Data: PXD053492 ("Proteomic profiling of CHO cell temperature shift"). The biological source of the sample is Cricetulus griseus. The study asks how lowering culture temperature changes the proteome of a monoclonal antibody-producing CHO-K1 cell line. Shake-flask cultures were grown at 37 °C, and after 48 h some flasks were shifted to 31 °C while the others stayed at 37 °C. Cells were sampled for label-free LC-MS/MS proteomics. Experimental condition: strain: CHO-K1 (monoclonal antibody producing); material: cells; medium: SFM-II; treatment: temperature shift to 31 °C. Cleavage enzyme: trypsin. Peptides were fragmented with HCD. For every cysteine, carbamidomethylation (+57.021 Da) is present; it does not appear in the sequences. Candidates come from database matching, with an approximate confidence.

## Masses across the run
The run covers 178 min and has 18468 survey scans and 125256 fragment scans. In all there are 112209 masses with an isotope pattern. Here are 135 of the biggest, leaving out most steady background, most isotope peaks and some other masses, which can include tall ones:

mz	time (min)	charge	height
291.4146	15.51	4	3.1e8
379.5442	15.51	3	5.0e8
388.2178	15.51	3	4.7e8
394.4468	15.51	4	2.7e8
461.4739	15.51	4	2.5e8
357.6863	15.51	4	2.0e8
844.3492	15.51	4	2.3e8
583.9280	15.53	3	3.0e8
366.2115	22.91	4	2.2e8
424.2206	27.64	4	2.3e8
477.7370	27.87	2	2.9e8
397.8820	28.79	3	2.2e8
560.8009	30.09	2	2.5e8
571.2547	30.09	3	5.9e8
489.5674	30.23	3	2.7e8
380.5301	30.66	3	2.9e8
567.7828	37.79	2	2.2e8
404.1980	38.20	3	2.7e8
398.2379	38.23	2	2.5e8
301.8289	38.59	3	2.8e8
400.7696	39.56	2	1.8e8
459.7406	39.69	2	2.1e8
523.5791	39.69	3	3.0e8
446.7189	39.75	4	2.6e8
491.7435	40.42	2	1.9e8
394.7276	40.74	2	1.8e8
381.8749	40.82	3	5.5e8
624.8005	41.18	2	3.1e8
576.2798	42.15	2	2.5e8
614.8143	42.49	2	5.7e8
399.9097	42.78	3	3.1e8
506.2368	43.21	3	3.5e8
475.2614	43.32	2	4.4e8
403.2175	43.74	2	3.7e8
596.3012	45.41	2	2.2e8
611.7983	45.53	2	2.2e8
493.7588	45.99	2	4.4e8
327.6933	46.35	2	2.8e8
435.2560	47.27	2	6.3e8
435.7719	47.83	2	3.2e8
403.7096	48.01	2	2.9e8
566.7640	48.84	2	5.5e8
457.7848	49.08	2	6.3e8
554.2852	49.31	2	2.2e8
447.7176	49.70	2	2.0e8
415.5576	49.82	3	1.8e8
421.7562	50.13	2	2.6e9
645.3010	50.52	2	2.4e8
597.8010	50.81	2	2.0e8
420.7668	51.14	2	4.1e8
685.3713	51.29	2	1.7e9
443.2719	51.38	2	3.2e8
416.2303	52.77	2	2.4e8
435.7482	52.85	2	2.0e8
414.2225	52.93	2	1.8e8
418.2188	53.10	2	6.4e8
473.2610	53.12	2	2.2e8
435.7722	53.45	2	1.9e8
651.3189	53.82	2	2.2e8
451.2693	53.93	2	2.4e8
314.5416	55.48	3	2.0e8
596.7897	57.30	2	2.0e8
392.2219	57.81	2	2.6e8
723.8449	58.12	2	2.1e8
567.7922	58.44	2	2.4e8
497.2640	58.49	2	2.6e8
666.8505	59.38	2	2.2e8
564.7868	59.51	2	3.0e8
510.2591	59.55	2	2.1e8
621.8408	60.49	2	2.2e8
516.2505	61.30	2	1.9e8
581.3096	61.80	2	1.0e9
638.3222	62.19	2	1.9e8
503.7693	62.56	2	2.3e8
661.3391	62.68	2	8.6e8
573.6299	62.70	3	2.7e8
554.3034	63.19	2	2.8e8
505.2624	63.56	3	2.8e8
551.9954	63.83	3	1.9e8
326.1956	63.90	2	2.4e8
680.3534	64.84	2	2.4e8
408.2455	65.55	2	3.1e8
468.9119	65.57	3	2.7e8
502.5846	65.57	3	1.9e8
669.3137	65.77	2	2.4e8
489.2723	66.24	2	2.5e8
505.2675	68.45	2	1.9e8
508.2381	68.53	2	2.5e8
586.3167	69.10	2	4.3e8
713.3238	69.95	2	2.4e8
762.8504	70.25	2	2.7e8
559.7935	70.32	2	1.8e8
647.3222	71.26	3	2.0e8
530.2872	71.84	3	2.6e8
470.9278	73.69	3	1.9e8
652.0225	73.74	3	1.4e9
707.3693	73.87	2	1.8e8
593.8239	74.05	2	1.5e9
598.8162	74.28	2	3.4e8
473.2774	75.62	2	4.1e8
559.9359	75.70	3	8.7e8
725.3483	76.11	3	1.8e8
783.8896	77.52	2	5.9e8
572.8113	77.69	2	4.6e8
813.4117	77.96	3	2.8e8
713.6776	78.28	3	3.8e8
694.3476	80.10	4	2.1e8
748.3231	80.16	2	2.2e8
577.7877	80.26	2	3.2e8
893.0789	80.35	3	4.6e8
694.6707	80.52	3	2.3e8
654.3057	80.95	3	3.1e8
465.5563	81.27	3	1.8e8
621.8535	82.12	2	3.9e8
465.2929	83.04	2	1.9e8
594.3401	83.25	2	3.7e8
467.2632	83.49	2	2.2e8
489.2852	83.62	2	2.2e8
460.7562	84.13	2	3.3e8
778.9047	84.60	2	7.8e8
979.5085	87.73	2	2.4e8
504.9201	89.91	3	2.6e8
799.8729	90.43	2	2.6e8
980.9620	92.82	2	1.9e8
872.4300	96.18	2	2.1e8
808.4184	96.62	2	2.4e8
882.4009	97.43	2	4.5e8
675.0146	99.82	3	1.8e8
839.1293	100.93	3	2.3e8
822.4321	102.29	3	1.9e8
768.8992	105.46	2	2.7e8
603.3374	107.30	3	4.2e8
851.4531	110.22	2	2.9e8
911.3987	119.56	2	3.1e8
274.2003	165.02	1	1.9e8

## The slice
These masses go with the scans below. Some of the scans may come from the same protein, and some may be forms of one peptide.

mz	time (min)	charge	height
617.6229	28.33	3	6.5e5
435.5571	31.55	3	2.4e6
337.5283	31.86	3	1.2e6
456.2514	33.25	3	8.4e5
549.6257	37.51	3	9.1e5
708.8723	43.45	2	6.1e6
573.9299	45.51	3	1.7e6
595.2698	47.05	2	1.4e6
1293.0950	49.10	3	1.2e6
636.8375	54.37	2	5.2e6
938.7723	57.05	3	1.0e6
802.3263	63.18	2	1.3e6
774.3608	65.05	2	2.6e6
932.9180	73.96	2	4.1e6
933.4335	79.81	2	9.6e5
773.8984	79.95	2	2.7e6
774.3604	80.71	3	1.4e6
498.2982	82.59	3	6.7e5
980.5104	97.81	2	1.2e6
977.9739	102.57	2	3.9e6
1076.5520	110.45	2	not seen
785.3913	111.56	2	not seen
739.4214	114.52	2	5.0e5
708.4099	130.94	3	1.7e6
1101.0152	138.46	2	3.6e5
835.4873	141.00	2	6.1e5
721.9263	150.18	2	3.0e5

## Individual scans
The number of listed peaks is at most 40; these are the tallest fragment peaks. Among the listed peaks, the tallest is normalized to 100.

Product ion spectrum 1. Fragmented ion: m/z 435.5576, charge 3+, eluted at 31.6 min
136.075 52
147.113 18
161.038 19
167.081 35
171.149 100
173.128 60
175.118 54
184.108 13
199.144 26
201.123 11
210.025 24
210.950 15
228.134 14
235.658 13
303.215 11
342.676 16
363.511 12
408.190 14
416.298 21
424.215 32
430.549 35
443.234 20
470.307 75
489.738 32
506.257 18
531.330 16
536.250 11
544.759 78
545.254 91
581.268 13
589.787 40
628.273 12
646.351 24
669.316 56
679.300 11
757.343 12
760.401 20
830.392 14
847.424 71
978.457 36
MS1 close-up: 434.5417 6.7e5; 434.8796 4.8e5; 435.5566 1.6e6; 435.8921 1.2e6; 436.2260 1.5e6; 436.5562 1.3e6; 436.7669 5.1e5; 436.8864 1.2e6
Identified fragments: 175.118 = y1 +R, 303.215 = y2 +K, 416.298 = y3 +I, 531.330 = y4 +D, 646.351 = y5 +D, 760.401 = y6 +N, 847.424 = y7 +S, 424.215 = y7(2+), 978.457 = y8 +M, 489.738 = y8(2+), 199.144 = b2 +VV, 830.392 = y7-NH3, 544.759 = y9-H2O(2+), 545.254 = y9-NH3(2+), 171.149 = a2, 228.134 = int. VQ
Candidate: VVQMSNDDIKR (confidence 0.99)
Source protein: Ephrin type-A receptor 2 (A0A8C2MJ48)

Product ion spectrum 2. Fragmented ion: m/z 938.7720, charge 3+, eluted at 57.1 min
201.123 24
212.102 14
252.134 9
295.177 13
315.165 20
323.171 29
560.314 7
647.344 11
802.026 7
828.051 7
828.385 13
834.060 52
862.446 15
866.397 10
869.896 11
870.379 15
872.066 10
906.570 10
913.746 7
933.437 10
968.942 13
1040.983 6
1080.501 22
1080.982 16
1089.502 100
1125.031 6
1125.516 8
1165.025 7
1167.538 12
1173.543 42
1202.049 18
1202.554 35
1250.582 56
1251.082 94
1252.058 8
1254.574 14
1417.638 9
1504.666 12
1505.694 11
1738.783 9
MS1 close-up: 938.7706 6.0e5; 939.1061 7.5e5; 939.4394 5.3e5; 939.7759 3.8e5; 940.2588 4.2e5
Identified fragments: 560.314 = y5, 647.344 = y6 +S, 862.446 = y8 +SQ, 1080.501 = y10 +SM, 1167.538 = y11 +S, 1254.574 = y12 +S, 1417.638 = y13 +Y, 1504.666 = y14 +S, 1738.783 = y16 +PH, 869.896 = y16(2+), 968.942 = y18(2+) +PT, 1040.983 = y20(2+) +GS, 1089.502 = y21(2+) +P, 1125.031 = y22(2+) +A, 1173.543 = y23(2+) +P, 1202.049 = y24(2+) +G, 1250.582 = y25(2+) +P, 834.060 = y25(3+), 872.066 = y26(3+) +N, 201.123 = b2 +SI, 315.165 = b3 +N, 1080.982 = y21-NH3(2+), 1165.025 = y23-NH3(2+), 212.102 = int. NP, 252.134 = int. PGP, 323.171 = int. PGPA, 1202.554 = y24(2+) isotope, 1251.082 = y25(2+) isotope
Candidate: SINPGPAPGSPTPHSYSSSMSQSGSQLR (confidence 0.99)
Source protein: LIM domain only protein 7 (H671_1g3086, A0A061IM90)

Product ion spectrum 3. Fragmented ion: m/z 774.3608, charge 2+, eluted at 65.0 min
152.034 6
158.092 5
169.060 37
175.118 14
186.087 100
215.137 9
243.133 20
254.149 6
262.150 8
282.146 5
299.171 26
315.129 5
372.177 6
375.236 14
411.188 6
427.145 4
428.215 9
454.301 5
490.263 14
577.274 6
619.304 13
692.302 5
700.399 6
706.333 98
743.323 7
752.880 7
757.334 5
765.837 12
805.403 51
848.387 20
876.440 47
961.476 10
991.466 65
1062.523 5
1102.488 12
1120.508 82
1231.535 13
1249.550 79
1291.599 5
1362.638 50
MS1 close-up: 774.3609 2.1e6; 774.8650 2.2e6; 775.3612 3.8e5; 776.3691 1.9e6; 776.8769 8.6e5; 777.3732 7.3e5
Identified fragments: 175.118 = y1 +R, 262.150 = y2 +S, 375.236 = y3 +L, 490.263 = y4 +D, 619.304 = y5 +E, 706.333 = y6 +S, 805.403 = y7 +V, 876.440 = y8 +A, 991.466 = y9 +D, 1120.508 = y10 +E, 1249.550 = y11 +E, 1362.638 = y12 +L, 186.087 = b2 +GQ, 299.171 = b3 +L, 428.215 = b4 +E, 743.323 = b7 +EDA, 1102.488 = y10-H2O, 1231.535 = y11-H2O, 169.060 = b2-NH3, 282.146 = b3-NH3, 411.188 = b4-NH3, 158.092 = a2, 215.137 = int. LE-CO, 243.133 = int. LE, 372.177 = int. LEE
Candidate: GQLEEDAVSEDLSR (confidence 0.99)
Source protein: LIM domain only protein 7 (H671_1g3086, A0A061IM90)

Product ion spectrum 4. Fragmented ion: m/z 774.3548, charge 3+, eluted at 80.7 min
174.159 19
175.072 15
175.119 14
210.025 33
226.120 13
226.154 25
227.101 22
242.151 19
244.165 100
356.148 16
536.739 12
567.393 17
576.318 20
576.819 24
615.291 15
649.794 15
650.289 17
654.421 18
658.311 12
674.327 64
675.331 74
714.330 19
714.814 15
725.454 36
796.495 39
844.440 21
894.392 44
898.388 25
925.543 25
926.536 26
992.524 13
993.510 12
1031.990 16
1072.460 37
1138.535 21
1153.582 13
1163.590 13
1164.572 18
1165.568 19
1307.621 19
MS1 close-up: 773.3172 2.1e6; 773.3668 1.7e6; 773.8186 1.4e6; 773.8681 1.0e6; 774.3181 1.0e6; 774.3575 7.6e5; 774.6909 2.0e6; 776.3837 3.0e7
Identified fragments: -
Candidate: unassigned

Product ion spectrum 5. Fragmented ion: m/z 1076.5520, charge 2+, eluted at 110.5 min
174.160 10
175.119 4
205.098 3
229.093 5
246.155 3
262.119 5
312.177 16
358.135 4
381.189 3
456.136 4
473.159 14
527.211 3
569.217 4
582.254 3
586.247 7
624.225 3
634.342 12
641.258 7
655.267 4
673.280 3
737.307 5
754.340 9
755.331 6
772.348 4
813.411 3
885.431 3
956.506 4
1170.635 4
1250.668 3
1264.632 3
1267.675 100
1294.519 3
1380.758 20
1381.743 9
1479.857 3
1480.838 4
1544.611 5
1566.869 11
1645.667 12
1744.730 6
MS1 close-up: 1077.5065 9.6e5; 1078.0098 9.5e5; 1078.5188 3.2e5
Identified fragments: 175.119 = y1 +R, 312.177 = y2 +H, 813.411 = y7, 1170.635 = y10 +PLF, 1267.675 = y11 +P, 634.342 = y11(2+), 1380.758 = y12 +I, 1566.869 = y14 +SV, 229.093 = b2 +NN, 358.135 = b3 +E, 473.159 = b4 +D, 586.247 = b5 +I, 673.280 = b6 +S, 772.348 = b7 +V, 885.431 = b8 +I, 1250.668 = y11-NH3, 456.136 = b4-NH3, 569.217 = b5-NH3, 655.267 = b6-H2O, 754.340 = b7-H2O, 755.331 = b7-NH3
Candidate: NNEDISVIPPLFTVSVDHR (confidence 0.99)
Source protein: Translocon-associated protein subunit delta (I79_013967, G3HSW8)

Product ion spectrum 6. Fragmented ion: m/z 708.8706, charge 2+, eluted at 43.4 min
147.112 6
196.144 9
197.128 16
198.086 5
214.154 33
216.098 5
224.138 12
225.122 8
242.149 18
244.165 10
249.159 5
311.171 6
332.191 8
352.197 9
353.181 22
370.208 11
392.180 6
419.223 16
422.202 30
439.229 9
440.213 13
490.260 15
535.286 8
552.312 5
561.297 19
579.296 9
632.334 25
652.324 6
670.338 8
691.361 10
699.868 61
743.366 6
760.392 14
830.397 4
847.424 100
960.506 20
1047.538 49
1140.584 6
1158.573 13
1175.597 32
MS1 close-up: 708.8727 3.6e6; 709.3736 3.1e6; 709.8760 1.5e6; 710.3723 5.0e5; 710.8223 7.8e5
Identified fragments: 147.112 = y1 +K, 332.191 = y4 +GGA, 419.223 = y5 +S, 490.260 = y6 +A, 561.297 = y7 +A, 632.334 = y8 +A, 760.392 = y9 +Q, 847.424 = y10 +S, 960.506 = y11 +I, 1047.538 = y12 +S, 1175.597 = y13 +Q, 242.149 = b2 +QL, 370.208 = b3 +Q, 743.366 = y9-NH3, 830.397 = y10-NH3, 1158.573 = y13-NH3, 579.296 = y13-H2O(2+), 224.138 = b2-H2O, 225.122 = b2-NH3, 352.197 = b3-H2O, 353.181 = b3-NH3, 439.229 = b4-H2O, 440.213 = b4-NH3, 552.312 = b5-H2O, 214.154 = a2, 699.868 = p-H2O(2+), 198.086 = int. QS-H2O, 216.098 = int. QS
Candidate: QLQSISQAAASGGAK (confidence 0.99)
Source protein: Cytoplasmic dynein 1 heavy chain 1 (Dync1h1, A0A8C2QIZ6)

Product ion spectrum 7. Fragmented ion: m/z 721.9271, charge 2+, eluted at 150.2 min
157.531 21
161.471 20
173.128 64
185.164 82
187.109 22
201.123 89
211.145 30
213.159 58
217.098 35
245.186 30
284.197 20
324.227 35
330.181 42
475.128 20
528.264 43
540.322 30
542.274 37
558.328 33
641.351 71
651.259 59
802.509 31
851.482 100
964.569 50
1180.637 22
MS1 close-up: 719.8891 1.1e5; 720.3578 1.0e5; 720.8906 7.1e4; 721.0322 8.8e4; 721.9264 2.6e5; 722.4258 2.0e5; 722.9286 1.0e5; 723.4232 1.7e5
Identified fragments: 245.186 = y2 +LL, 802.509 = y7, 213.159 = b2 +LV, 284.197 = b3 +A, 528.264 = b5 +ED, 641.351 = b6 +I, 851.482 = b8 +PL, 964.569 = b9 +L, 185.164 = a2, 173.128 = int. SL-CO, 201.123 = int. SL, 211.145 = int. IP, 324.227 = int. IPL, 558.328 = int. PLLFS
Candidate: LVAEDIPLLFSLL (confidence 0.99)
Source protein: Cytoplasmic dynein 1 heavy chain 1 (Dync1h1, A0A8C2QIZ6)

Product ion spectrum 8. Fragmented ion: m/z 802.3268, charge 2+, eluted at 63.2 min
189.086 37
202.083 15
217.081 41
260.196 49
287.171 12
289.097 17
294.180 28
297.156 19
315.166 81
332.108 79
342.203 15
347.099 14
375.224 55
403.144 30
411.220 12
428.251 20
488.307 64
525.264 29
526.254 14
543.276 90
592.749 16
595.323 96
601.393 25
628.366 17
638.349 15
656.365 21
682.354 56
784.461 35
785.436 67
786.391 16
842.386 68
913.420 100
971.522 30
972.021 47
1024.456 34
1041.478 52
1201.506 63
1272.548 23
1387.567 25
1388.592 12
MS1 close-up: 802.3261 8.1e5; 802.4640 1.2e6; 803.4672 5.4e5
Identified fragments: 294.180 = y2 +FK, 595.323 = y5 +PGF, 682.354 = y6 +S, 842.386 = y7 +C, 913.420 = y8 +A, 1041.478 = y9 +Q, 1201.506 = y10 +C, 1272.548 = y11 +A, 1387.567 = y12 +D, 217.081 = b2 +SE, 332.108 = b3 +D, 403.144 = b4 +A, 1024.456 = y9-NH3, 592.749 = y10-NH3(2+), 189.086 = a2, 289.097 = int. CQ, 347.099 = int. DAC
Candidate: SEDACQACSPGFFK (confidence 0.99)
Source protein: Ephrin type-A receptor 2 (A0A8C2MJ48)

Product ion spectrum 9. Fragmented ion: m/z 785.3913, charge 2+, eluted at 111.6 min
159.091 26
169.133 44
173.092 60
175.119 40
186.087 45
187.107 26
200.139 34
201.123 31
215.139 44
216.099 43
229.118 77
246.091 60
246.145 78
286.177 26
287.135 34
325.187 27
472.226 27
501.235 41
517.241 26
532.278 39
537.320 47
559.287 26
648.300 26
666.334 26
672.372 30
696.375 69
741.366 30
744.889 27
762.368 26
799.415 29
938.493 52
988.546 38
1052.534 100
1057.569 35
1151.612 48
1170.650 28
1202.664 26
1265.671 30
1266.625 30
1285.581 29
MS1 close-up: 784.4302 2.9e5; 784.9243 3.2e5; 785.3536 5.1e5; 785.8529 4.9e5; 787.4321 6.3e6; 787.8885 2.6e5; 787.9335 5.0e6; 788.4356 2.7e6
Identified fragments: -
Candidate: unknown

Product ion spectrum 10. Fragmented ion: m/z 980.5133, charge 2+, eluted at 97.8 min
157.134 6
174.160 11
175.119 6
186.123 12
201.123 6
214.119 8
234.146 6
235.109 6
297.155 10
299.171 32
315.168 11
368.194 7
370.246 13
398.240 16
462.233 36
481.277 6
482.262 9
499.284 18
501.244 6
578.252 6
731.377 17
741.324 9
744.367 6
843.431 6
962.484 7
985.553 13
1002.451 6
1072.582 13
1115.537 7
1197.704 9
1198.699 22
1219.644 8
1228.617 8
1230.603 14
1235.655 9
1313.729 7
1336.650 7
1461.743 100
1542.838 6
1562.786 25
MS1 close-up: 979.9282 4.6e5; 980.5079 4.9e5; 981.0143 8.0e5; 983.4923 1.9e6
Identified fragments: 234.146 = y2 +SK, 985.553 = y9, 1072.582 = y10 +S, 1235.655 = y11 +Y, 1461.743 = y13 +PE, 731.377 = y13(2+), 1562.786 = y14 +T, 299.171 = b3 +ALN, 398.240 = b4 +V, 499.284 = b5 +T, 481.277 = b5-H2O, 482.262 = b5-NH3, 157.134 = a2, 370.246 = a4, 186.123 = int. NV-CO, 201.123 = int. VT, 214.119 = int. NV, 297.155 = int. NVT-H2O, 315.168 = int. NVT
Candidate: ALNVTPEYSPEAEVLLSK (confidence 0.90)
Source protein: Tetratricopeptide repeat protein 5 (H671_1g1992, A0A061ILF7)

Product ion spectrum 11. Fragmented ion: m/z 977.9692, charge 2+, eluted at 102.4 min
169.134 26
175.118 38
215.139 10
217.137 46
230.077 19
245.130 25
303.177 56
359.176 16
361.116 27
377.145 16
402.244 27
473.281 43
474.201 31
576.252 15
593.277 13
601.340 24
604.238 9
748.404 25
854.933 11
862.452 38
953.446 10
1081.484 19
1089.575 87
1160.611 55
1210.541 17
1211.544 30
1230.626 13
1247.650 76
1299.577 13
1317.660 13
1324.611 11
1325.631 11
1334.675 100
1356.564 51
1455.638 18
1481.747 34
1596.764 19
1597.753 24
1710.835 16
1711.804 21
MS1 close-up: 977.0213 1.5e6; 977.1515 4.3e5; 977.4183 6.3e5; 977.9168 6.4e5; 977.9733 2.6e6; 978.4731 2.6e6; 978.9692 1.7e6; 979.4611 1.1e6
Identified fragments: 175.118 = y1 +R, 303.177 = y2 +Q, 402.244 = y3 +V, 473.281 = y4 +A, 601.340 = y5 +Q, 748.404 = y6 +F, 862.452 = y7 +N, 1089.575 = y9 +LN, 1160.611 = y10 +A, 1247.650 = y11 +S, 1334.675 = y12 +S, 1481.747 = y13 +F, 1596.764 = y14 +D, 245.130 = b2 +LM, 359.176 = b3 +N, 474.201 = b4 +D, 1230.626 = y11-NH3, 1317.660 = y12-NH3, 604.238 = b5-NH3, 217.137 = a2, 230.077 = int. ND, 361.116 = int. MND, 377.145 = int. NDF
Candidate: LMNDFSSALNNFQAVQR (confidence 0.99)
Source protein: Syntaxin-12 (Stx12, G3H204)

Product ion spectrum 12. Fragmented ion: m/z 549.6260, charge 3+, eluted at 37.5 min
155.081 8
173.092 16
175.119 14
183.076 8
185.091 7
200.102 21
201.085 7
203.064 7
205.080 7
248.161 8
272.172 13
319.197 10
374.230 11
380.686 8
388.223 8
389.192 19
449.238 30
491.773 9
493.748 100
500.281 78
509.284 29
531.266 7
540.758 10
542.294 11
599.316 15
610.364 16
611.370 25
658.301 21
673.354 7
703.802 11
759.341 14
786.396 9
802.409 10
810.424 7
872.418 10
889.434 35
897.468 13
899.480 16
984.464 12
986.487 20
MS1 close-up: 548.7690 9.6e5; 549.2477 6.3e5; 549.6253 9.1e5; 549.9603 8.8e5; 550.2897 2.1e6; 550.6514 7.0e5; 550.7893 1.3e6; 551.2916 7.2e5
Identified fragments: 542.294 = y6, 599.316 = y7 +G, 759.341 = y8 +C, 872.418 = y9 +L, 201.085 = b2 +AE, 388.223 = b7(2+), 183.076 = b2-H2O, 173.092 = a2
Candidate: AEHKPLVLCGPPGSGK (confidence 0.90)
Source protein: Cytoplasmic dynein 1 heavy chain 1 (Dync1h1, A0A8C2QIZ6)

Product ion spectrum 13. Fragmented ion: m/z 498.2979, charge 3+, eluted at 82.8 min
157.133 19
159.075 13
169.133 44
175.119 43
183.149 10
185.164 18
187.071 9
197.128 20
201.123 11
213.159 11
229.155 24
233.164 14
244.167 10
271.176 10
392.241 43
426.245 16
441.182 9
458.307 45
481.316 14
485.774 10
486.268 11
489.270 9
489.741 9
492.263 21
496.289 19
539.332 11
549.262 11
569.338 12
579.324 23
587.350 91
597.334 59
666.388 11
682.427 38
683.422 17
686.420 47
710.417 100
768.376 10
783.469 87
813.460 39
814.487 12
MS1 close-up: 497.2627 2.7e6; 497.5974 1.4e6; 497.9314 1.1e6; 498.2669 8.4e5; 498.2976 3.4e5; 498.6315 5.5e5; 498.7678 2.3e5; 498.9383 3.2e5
Identified fragments: 175.119 = y1 +R, 458.307 = y4 +GLI, 587.350 = y5 +E, 686.420 = y6 +V, 783.469 = y7 +P, 392.241 = y7(2+), 496.289 = b4, 597.334 = b5 +T, 710.417 = b6 +L, 271.176 = y2-NH3, 569.338 = y5-H2O, 579.324 = b5-H2O, 682.427 = a6, 159.075 = int. EG-CO, 169.133 = int. PV-CO, 187.071 = int. EG, 197.128 = int. PV
Candidate: RPLETLPVEGLIR (confidence 0.99)
Source protein: Cytoplasmic dynein 1 heavy chain 1 (Dync1h1, A0A8C2QIZ6)

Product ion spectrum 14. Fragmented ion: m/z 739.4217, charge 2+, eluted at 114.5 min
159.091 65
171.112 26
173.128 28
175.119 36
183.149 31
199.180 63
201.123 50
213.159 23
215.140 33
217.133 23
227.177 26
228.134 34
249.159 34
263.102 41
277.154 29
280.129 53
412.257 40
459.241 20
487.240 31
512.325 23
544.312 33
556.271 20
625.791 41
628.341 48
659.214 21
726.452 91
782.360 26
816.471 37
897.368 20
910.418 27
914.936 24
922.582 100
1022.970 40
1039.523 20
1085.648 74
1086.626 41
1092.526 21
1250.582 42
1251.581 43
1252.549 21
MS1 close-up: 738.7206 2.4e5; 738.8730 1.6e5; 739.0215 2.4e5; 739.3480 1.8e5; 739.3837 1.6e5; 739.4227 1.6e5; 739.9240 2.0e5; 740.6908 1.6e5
Identified fragments: 280.129 = y2 +NF, 556.271 = y4 +YL, 512.325 = b5, 726.452 = b7 +TL, 412.257 = b8(2+) +P, 922.582 = b9 +V, 1085.648 = b10 +Y, 263.102 = y2-NH3
Candidate: KANVVTLPVYLNF (confidence 0.99)
Source protein: Cytoplasmic dynein 1 heavy chain 1 (Dync1h1, A0A8C2QIZ6)

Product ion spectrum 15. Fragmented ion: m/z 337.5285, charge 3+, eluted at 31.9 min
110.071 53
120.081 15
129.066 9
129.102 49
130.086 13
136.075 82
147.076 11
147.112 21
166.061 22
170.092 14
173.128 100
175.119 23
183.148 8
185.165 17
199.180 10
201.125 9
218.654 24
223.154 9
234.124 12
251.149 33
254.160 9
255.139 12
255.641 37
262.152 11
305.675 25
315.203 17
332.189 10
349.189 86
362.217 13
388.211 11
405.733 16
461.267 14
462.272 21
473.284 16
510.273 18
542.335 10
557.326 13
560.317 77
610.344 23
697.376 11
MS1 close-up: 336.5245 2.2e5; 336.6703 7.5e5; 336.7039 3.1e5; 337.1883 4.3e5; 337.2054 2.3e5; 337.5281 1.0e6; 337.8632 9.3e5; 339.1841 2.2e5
Identified fragments: 175.119 = y1 +R, 262.152 = y2 +S, 560.317 = y6, 697.376 = y7 +H, 349.189 = y7(2+), 405.733 = y8(2+) +I, 462.272 = y9(2+) +I, 201.125 = b2 +SI, 173.128 = a2, 129.066 = int. GA, 223.154 = int. IH-CO, 251.149 = int. IH, 110.071 = H immonium
Candidate: SIIHGGAISR (confidence 0.99)
Source protein: Multiple PDZ domain protein (Mpdz, A0A8C2N0K3)

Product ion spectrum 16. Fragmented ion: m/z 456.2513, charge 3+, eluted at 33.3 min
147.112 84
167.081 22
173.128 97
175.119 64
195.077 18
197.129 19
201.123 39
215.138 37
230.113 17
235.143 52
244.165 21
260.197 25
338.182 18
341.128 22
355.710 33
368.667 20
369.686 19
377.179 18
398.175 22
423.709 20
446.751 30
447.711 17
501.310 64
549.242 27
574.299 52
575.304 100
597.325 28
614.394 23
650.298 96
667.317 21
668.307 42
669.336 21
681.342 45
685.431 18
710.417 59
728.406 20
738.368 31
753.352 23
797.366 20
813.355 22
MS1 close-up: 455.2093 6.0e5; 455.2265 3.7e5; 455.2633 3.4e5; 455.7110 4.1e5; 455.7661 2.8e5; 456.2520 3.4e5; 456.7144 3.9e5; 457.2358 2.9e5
Identified fragments: 175.119 = y1 +R, 501.310 = y4 +NVL, 614.394 = y5 +I, 685.431 = y6 +A, 753.352 = b7, 377.179 = b7(2+), 575.304 = y10-H2O(2+), 368.667 = b7-NH3(2+)
Candidate: KATHDEAINVLR (confidence 0.90)
Source protein: Multiple PDZ domain protein (Mpdz, A0A8C2N0K3)

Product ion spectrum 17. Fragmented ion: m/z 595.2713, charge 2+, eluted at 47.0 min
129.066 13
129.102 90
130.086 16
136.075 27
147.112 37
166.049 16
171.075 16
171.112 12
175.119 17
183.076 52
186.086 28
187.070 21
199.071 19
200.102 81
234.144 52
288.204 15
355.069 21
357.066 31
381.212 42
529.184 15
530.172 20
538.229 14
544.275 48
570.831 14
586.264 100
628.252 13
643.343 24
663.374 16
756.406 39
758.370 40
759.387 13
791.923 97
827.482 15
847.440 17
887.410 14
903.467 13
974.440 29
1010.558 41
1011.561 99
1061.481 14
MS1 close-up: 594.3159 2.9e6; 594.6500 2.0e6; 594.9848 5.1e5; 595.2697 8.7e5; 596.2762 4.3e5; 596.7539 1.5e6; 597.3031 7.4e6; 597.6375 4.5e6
Identified fragments: 147.112 = y1 +K, 234.144 = y2 +S, 381.212 = y3 +F, 544.275 = y4 +Y, 643.343 = y5 +V, 758.370 = y6 +D, 887.410 = y7 +E, 974.440 = y8 +S, 1061.481 = y9 +S, 129.102 = y1-H2O, 130.086 = y1-NH3, 199.071 = b2-NH3, 529.184 = b5-H2O, 530.172 = b5-NH3, 628.252 = b6-H2O, 586.264 = p-H2O(2+), 136.075 = Y immonium
Candidate: QSSEDVYFSK (confidence 0.99)
Source protein: Ephrin type-A receptor 2 (A0A8C2MJ48)

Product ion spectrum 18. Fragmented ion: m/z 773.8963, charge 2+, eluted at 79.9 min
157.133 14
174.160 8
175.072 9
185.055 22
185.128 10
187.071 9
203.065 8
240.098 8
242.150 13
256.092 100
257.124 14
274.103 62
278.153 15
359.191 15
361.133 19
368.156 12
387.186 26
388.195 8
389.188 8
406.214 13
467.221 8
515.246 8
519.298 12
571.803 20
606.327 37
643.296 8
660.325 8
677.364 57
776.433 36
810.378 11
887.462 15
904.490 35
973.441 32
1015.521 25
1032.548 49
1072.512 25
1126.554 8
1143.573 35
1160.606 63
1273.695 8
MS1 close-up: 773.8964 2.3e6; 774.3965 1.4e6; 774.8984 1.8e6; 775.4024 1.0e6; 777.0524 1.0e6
Identified fragments: 278.153 = y2 +MK, 406.214 = y3 +Q, 519.298 = y4 +L, 606.327 = y5 +S, 677.364 = y6 +A, 776.433 = y7 +V, 904.490 = y8 +Q, 1032.548 = y9 +Q, 1160.606 = y10 +Q, 1273.695 = y11 +I, 203.065 = b2 +DS, 274.103 = b3 +A, 387.186 = b4 +I, 515.246 = b5 +Q, 389.188 = y3-NH3, 887.462 = y8-NH3, 1015.521 = y9-NH3, 1143.573 = y10-NH3, 571.803 = y10-H2O(2+), 185.055 = b2-H2O, 256.092 = b3-H2O, 175.072 = a2, 359.191 = a4, 157.133 = int. AI-CO, 185.128 = int. AI, 242.150 = int. IQ, 257.124 = int. QQ
Candidate: DSAIQQQVASLQMK (confidence 0.99)
Source protein: Cytoplasmic dynein 1 heavy chain 1 (Dync1h1, A0A8C2QIZ6)

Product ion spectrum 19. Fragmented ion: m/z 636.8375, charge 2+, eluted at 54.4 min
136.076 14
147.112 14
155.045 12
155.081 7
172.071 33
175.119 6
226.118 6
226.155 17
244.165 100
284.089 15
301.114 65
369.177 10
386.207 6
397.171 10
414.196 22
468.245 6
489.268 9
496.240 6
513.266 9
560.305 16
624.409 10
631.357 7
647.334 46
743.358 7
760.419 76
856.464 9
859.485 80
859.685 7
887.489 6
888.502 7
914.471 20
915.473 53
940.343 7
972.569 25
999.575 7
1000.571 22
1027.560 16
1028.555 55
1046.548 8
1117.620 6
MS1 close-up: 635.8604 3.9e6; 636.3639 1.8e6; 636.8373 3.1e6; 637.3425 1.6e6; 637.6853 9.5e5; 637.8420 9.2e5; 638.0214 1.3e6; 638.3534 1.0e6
Identified fragments: 147.112 = y1 +K, 244.165 = y2 +P, 489.268 = y5 +GST, 560.305 = y6 +A, 647.334 = y7 +S, 760.419 = y8 +L, 859.485 = y9 +V, 972.569 = y10 +I, 172.071 = b2 +GN, 301.114 = b3 +E, 414.196 = b4 +I, 513.266 = b5 +V, 226.155 = y2-H2O, 155.045 = b2-NH3, 284.089 = b3-NH3, 397.171 = b4-NH3, 496.240 = b5-NH3
Candidate: GNEIVLSAGSTPK (confidence 0.90)
Source protein: Cytoplasmic dynein 1 heavy chain 1 (Dync1h1, A0A8C2QIZ6)

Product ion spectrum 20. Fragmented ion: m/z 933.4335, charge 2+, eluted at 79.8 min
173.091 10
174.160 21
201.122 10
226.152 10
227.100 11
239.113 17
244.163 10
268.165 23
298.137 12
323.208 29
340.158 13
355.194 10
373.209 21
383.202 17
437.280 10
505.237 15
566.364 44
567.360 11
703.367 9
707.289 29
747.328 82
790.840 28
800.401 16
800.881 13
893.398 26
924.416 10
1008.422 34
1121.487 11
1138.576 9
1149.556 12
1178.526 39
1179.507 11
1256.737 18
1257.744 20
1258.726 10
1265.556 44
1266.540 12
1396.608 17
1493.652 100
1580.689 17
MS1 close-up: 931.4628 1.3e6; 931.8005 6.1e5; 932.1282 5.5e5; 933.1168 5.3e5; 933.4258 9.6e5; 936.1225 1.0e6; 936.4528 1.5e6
Identified fragments: 505.237 = y5, 707.289 = y7 +SD, 893.398 = y9 +SV, 1008.422 = y10 +D, 1121.487 = y11 +L, 1178.526 = y12 +G, 1265.556 = y13 +S, 1396.608 = y14 +M, 1493.652 = y15 +P, 747.328 = y15(2+), 1580.689 = y16 +S, 790.840 = y16(2+), 173.091 = b2 +AT, 373.209 = b4 +LS, 268.165 = b3-H2O, 355.194 = b4-H2O, 924.416 = p-H2O(2+), 201.122 = int. LS
Candidate: ATLSPMSGLDSVSDSGEGR (confidence 0.90)
Source protein: LIM domain only protein 7 (H671_1g3086, A0A061IM90)

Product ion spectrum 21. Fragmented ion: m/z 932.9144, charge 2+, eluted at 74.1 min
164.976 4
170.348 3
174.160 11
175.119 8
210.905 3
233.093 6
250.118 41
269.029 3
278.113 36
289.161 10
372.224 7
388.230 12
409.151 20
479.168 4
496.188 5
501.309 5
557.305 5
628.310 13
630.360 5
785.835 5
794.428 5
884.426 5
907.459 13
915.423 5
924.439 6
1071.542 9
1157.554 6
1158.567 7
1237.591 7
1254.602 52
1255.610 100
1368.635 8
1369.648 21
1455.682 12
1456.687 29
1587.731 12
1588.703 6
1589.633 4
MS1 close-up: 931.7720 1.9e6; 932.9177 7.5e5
Identified fragments: 175.119 = y1 +R, 289.161 = y2 +N, 388.230 = y3 +V, 501.309 = y4 +I, 630.360 = y5 +E, 907.459 = y7 +NY, 1157.554 = y9 +SY, 1254.602 = y10 +P, 1368.635 = y11 +N, 1455.682 = y12 +S, 278.113 = b2 +NY, 409.151 = b3 +M, 496.188 = b4 +S, 1237.591 = y10-NH3, 479.168 = b4-NH3, 250.118 = a2, 1158.567 = y9 isotope, 1255.610 = y10 isotope, 1369.648 = y11 isotope, 1456.687 = y12 isotope
Candidate: NYMSNPSYNYEIVNR picked at isotope +1 (confidence 0.50) / NYMSN[+0.9840]PSYNYEIVNR (confidence 0.35)
Deamidation and a 13C precursor both add about 1 Da.
Source protein: Cytoplasmic dynein 1 heavy chain 1 (Dync1h1, A0A8C2QIZ6)

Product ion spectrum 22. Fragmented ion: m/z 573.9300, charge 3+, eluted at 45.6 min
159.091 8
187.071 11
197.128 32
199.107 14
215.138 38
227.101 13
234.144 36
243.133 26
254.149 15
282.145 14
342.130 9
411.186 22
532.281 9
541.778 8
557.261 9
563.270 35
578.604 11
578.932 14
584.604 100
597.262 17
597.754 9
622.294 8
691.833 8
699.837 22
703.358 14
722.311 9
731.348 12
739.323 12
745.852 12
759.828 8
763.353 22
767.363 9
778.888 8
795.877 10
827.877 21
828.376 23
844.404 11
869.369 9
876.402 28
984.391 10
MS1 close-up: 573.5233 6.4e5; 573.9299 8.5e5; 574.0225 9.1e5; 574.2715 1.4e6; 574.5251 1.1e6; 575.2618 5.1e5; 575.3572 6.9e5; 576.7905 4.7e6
Identified fragments: 234.144 = y2 +SK, 597.262 = y10(2+), 739.323 = y13(2+) +NGI, 795.877 = y14(2+) +I, 243.133 = b2 +EI, 215.138 = a2
Candidate: EINGIHEESNTFDSK (confidence 0.90)
Source protein: LIM domain only protein 7 (H671_1g3086, A0A061IM90)

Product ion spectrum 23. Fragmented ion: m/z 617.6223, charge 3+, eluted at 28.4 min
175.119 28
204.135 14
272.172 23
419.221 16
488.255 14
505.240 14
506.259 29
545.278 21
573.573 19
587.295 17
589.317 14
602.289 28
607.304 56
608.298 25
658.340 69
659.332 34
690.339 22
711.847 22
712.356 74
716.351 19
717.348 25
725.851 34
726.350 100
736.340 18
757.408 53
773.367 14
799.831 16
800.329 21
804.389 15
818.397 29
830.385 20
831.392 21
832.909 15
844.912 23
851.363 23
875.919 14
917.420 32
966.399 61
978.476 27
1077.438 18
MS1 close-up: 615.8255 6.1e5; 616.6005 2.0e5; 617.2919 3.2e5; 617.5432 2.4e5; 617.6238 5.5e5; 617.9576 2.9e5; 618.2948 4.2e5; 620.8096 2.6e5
Identified fragments: 204.135 = y2 +GK, 419.221 = y4 +SQ, 506.259 = y5 +S, 607.304 = y6 +T, 736.340 = y7 +E, 851.363 = y8 +D, 966.399 = y9 +D, 587.295 = b5, 658.340 = b6 +A, 757.408 = b7 +V, 488.255 = y5-H2O, 1077.438 = y10-NH3
Candidate: KETVEAVQDDETSSQGK (confidence 0.99)
Source protein: Dedicator of cytokinesis protein 11 isoform X2 (Dock11, A0A9J7GLG5)

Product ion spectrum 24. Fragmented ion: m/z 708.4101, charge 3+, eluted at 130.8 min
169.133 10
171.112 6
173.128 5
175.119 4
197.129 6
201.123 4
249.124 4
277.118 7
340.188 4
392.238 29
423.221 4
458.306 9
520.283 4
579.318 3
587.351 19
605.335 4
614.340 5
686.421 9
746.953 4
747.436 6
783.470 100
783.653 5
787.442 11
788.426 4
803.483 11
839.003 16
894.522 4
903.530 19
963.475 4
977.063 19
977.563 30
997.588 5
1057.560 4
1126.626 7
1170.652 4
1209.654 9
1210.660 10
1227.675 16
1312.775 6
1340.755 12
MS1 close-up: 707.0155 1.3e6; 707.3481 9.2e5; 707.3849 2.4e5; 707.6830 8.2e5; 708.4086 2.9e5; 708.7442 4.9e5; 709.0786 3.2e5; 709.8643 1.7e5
Relative to scan 13, this peptide measures about 630.34 Da heavier. The peaks in common include scan 13's y1, y4, y5, y6, y7 and y7(2+). Moved by the same mass: scan 13's b4 to 1126.626 (b10 here), b5 to 1227.675 (b11 here), b6 to 1340.755 (b12 here).
Identified fragments: 175.119 = y1 +R, 458.306 = y4 +GLI, 587.351 = y5 +E, 686.421 = y6 +V, 783.470 = y7 +P, 392.238 = y7(2+), 746.953 = y13(2+), 803.483 = y14(2+) +L, 839.003 = y15(2+) +A, 903.530 = y16(2+) +E, 977.063 = y17(2+) +F, 171.112 = b2 +GI, 787.442 = b7, 997.588 = b9 +PL, 1126.626 = b10 +E, 1227.675 = b11 +T, 614.340 = b11(2+), 1340.755 = b12 +L, 894.522 = y16-H2O(2+), 1209.654 = b11-H2O, 1210.660 = b11-NH3, 605.335 = b11-H2O(2+), 169.133 = int. PV-CO, 197.129 = int. PV, 249.124 = int. FE-CO, 277.118 = int. FE, 340.188 = int. PLE, 977.563 = y17(2+) isotope
Candidate: GIFEALRPLETLPVEGLIR (confidence 0.99)
Source protein: Cytoplasmic dynein 1 heavy chain 1 (Dync1h1, A0A8C2QIZ6)

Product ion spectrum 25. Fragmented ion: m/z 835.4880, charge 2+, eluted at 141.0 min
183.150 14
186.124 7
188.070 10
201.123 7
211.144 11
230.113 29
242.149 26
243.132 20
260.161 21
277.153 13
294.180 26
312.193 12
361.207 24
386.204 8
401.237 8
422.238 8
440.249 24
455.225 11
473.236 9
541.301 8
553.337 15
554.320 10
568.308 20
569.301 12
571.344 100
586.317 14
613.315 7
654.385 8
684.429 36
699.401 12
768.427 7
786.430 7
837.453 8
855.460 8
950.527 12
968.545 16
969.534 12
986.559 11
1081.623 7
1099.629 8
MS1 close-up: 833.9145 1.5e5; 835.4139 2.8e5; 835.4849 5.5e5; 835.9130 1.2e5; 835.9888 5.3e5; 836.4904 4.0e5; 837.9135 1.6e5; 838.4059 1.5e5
Identified fragments: 260.161 = y2 +QL, 361.207 = y3 +T, 571.344 = y5 +PL, 684.429 = y6 +L, 201.123 = b2 +LS, 401.237 = b4 +LS, 586.317 = b6 +NA, 699.401 = b7 +I, 786.430 = b8 +S, 986.559 = b10 +TV, 1099.629 = b11 +L, 242.149 = y2-H2O, 243.132 = y2-NH3, 553.337 = y5-H2O, 554.320 = y5-NH3, 568.308 = b6-H2O, 569.301 = b6-NH3, 768.427 = b8-H2O, 968.545 = b10-H2O, 969.534 = b10-NH3, 1081.623 = b11-H2O, 183.150 = int. LP-CO, 211.144 = int. LP, 230.113 = int. TQ, 294.180 = int. PLT-H2O, 312.193 = int. PLT, 386.204 = int. LSNA, 440.249 = int. PLTQ
Candidate: LSLSNAISTVLPLTQL (confidence 0.99)
Source protein: Cytoplasmic dynein 1 heavy chain 1 (Dync1h1, A0A8C2QIZ6)

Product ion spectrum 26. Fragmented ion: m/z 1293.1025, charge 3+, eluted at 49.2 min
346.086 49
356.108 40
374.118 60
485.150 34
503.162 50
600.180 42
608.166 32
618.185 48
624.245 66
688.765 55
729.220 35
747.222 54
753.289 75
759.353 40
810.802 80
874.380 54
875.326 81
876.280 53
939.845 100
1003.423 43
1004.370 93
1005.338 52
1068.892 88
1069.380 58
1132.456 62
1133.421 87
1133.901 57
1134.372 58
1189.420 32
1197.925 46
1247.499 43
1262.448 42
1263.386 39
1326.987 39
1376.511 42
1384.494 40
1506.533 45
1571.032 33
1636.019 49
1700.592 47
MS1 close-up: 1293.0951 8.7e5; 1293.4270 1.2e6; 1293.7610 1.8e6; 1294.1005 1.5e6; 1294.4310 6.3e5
Identified fragments: 608.166 = y5, 759.353 = b6, 874.380 = b7 +D, 1003.423 = b8 +E, 1132.456 = b9 +E, 1247.499 = b10 +D, 624.245 = b10(2+), 1376.511 = b11 +E, 688.765 = b11(2+), 753.289 = b12(2+) +E, 810.802 = b13(2+) +D, 875.326 = b14(2+) +E, 939.845 = b15(2+) +E, 1004.370 = b16(2+) +E, 1068.892 = b17(2+) +E, 1133.421 = b18(2+) +E, 1197.925 = b19(2+) +E, 1262.448 = b20(2+) +E, 1326.987 = b21(2+) +E, 1384.494 = b22(2+) +D, 1506.533 = b24(2+) +ED, 1571.032 = b25(2+) +E, 1189.420 = b19-NH3(2+), 346.086 = int. DDD, 356.108 = int. EED-H2O, 374.118 = int. EED, 503.162 = int. EEED
Candidate: KKEEEDDEEDEEDEEEEEEEEDEDEEDDDDE (confidence 0.99)
Source protein: Uncharacterized protein (I79_014560, G3HUF0)

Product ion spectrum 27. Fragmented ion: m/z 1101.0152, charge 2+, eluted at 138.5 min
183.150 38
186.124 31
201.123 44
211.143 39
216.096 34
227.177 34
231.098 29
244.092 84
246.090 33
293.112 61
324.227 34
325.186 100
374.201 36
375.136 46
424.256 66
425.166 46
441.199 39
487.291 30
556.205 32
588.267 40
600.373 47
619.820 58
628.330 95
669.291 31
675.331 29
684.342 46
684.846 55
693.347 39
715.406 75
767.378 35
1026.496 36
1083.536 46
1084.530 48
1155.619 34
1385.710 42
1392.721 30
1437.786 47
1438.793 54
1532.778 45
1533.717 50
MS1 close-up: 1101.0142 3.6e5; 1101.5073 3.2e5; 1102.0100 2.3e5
Identified fragments: 425.166 = y3 +NEY, 556.205 = y4 +M, 669.291 = y5 +I, 374.201 = b3 +YPL, 487.291 = b4 +I, 600.373 = b5 +I, 715.406 = b6 +D, 1155.619 = b11, 1385.710 = b13 +TE, 1532.778 = b14 +F, 293.112 = y2-H2O, 324.227 = int. PLI, 375.136 = int. MNE
Candidate: YPLIIDPSGQATEFIMNEY (confidence 0.90)
Source protein: Cytoplasmic dynein 1 heavy chain 1 (Dync1h1, A0A8C2QIZ6)

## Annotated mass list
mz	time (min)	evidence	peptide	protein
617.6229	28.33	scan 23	KETVEAVQDDETSSQGK	Dock11
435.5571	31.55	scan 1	VVQMSNDDIKR	Ephrin type-A receptor 2 (A0A8C2MJ48)
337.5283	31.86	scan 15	SIIHGGAISR	Mpdz
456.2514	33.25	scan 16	KATHDEAINVLR	Mpdz
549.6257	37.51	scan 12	AEHKPLVLCGPPGSGK	Dync1h1
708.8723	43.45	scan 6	QLQSISQAAASGGAK	Dync1h1
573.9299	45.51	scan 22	EINGIHEESNTFDSK	LIM domain only protein 7 (A0A061IM90)
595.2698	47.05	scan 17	QSSEDVYFSK	Ephrin type-A receptor 2 (A0A8C2MJ48)
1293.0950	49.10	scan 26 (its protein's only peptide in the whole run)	KKEEEDDEEDEEDEEEEEEEEDEDEEDDDDE	Uncharacterized protein (G3HUF0) (rests on one peptide)
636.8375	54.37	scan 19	GNEIVLSAGSTPK	Dync1h1
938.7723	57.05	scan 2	SINPGPAPGSPTPHSYSSSMSQSGSQLR	LIM domain only protein 7 (A0A061IM90)
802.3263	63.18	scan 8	SEDACQACSPGFFK	Ephrin type-A receptor 2 (A0A8C2MJ48)
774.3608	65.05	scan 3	GQLEEDAVSEDLSR	LIM domain only protein 7 (A0A061IM90)
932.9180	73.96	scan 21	NYMSNPSYNYEIVNR picked at isotope +1 (uncertain)	Dync1h1
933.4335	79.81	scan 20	ATLSPMSGLDSVSDSGEGR	LIM domain only protein 7 (A0A061IM90)
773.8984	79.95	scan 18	DSAIQQQVASLQMK	Dync1h1
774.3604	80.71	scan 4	unassigned	-
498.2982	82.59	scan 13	RPLETLPVEGLIR	Dync1h1
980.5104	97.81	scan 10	ALNVTPEYSPEAEVLLSK	Tetratricopeptide repeat protein 5 (A0A061ILF7)
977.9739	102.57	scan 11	LMNDFSSALNNFQAVQR	Stx12
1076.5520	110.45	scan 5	NNEDISVIPPLFTVSVDHR	Translocon-associated protein subunit delta (G3HSW8)
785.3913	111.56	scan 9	unassigned	-
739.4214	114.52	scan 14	KANVVTLPVYLNF	Dync1h1
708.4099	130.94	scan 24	GIFEALRPLETLPVEGLIR	Dync1h1
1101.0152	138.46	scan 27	YPLIIDPSGQATEFIMNEY	Dync1h1
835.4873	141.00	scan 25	LSLSNAISTVLPLTQL	Dync1h1
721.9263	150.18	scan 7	LVAEDIPLLFSLL	Dync1h1

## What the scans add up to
- Scans 1, 8 and 17: 3 peptides of Ephrin type-A receptor 2 (A0A8C2MJ48). These scans cover residues 250-263, 550-559 and 917-927 of its 957 residues.
- Scans 2, 3, 20 and 22: 4 peptides of LIM domain only protein 7 (H671_1g3086, A0A061IM90). These scans cover residues 1002-1020, 1166-1180, 1320-1333 and 1598-1625 of its 1702 residues.
- Scans 6, 7, 12, 13, 14, 18, 19, 21, 24, 25 and 27: 11 peptides of Cytoplasmic dynein 1 heavy chain 1 (Dync1h1, A0A8C2QIZ6). These scans cover residues 1233-1246, 2153-2165, 2590-2605, 2809-2827, 3374-3388, 3590-3608, 3915-3927, 4492-4506, 4579-4594 and 4605-4617 of its 4650 residues.
- Scans 15 and 16: 2 peptides of Multiple PDZ domain protein (Mpdz, A0A8C2N0K3). These scans cover residues 1033-1042 and 1681-1692 of its 2064 residues.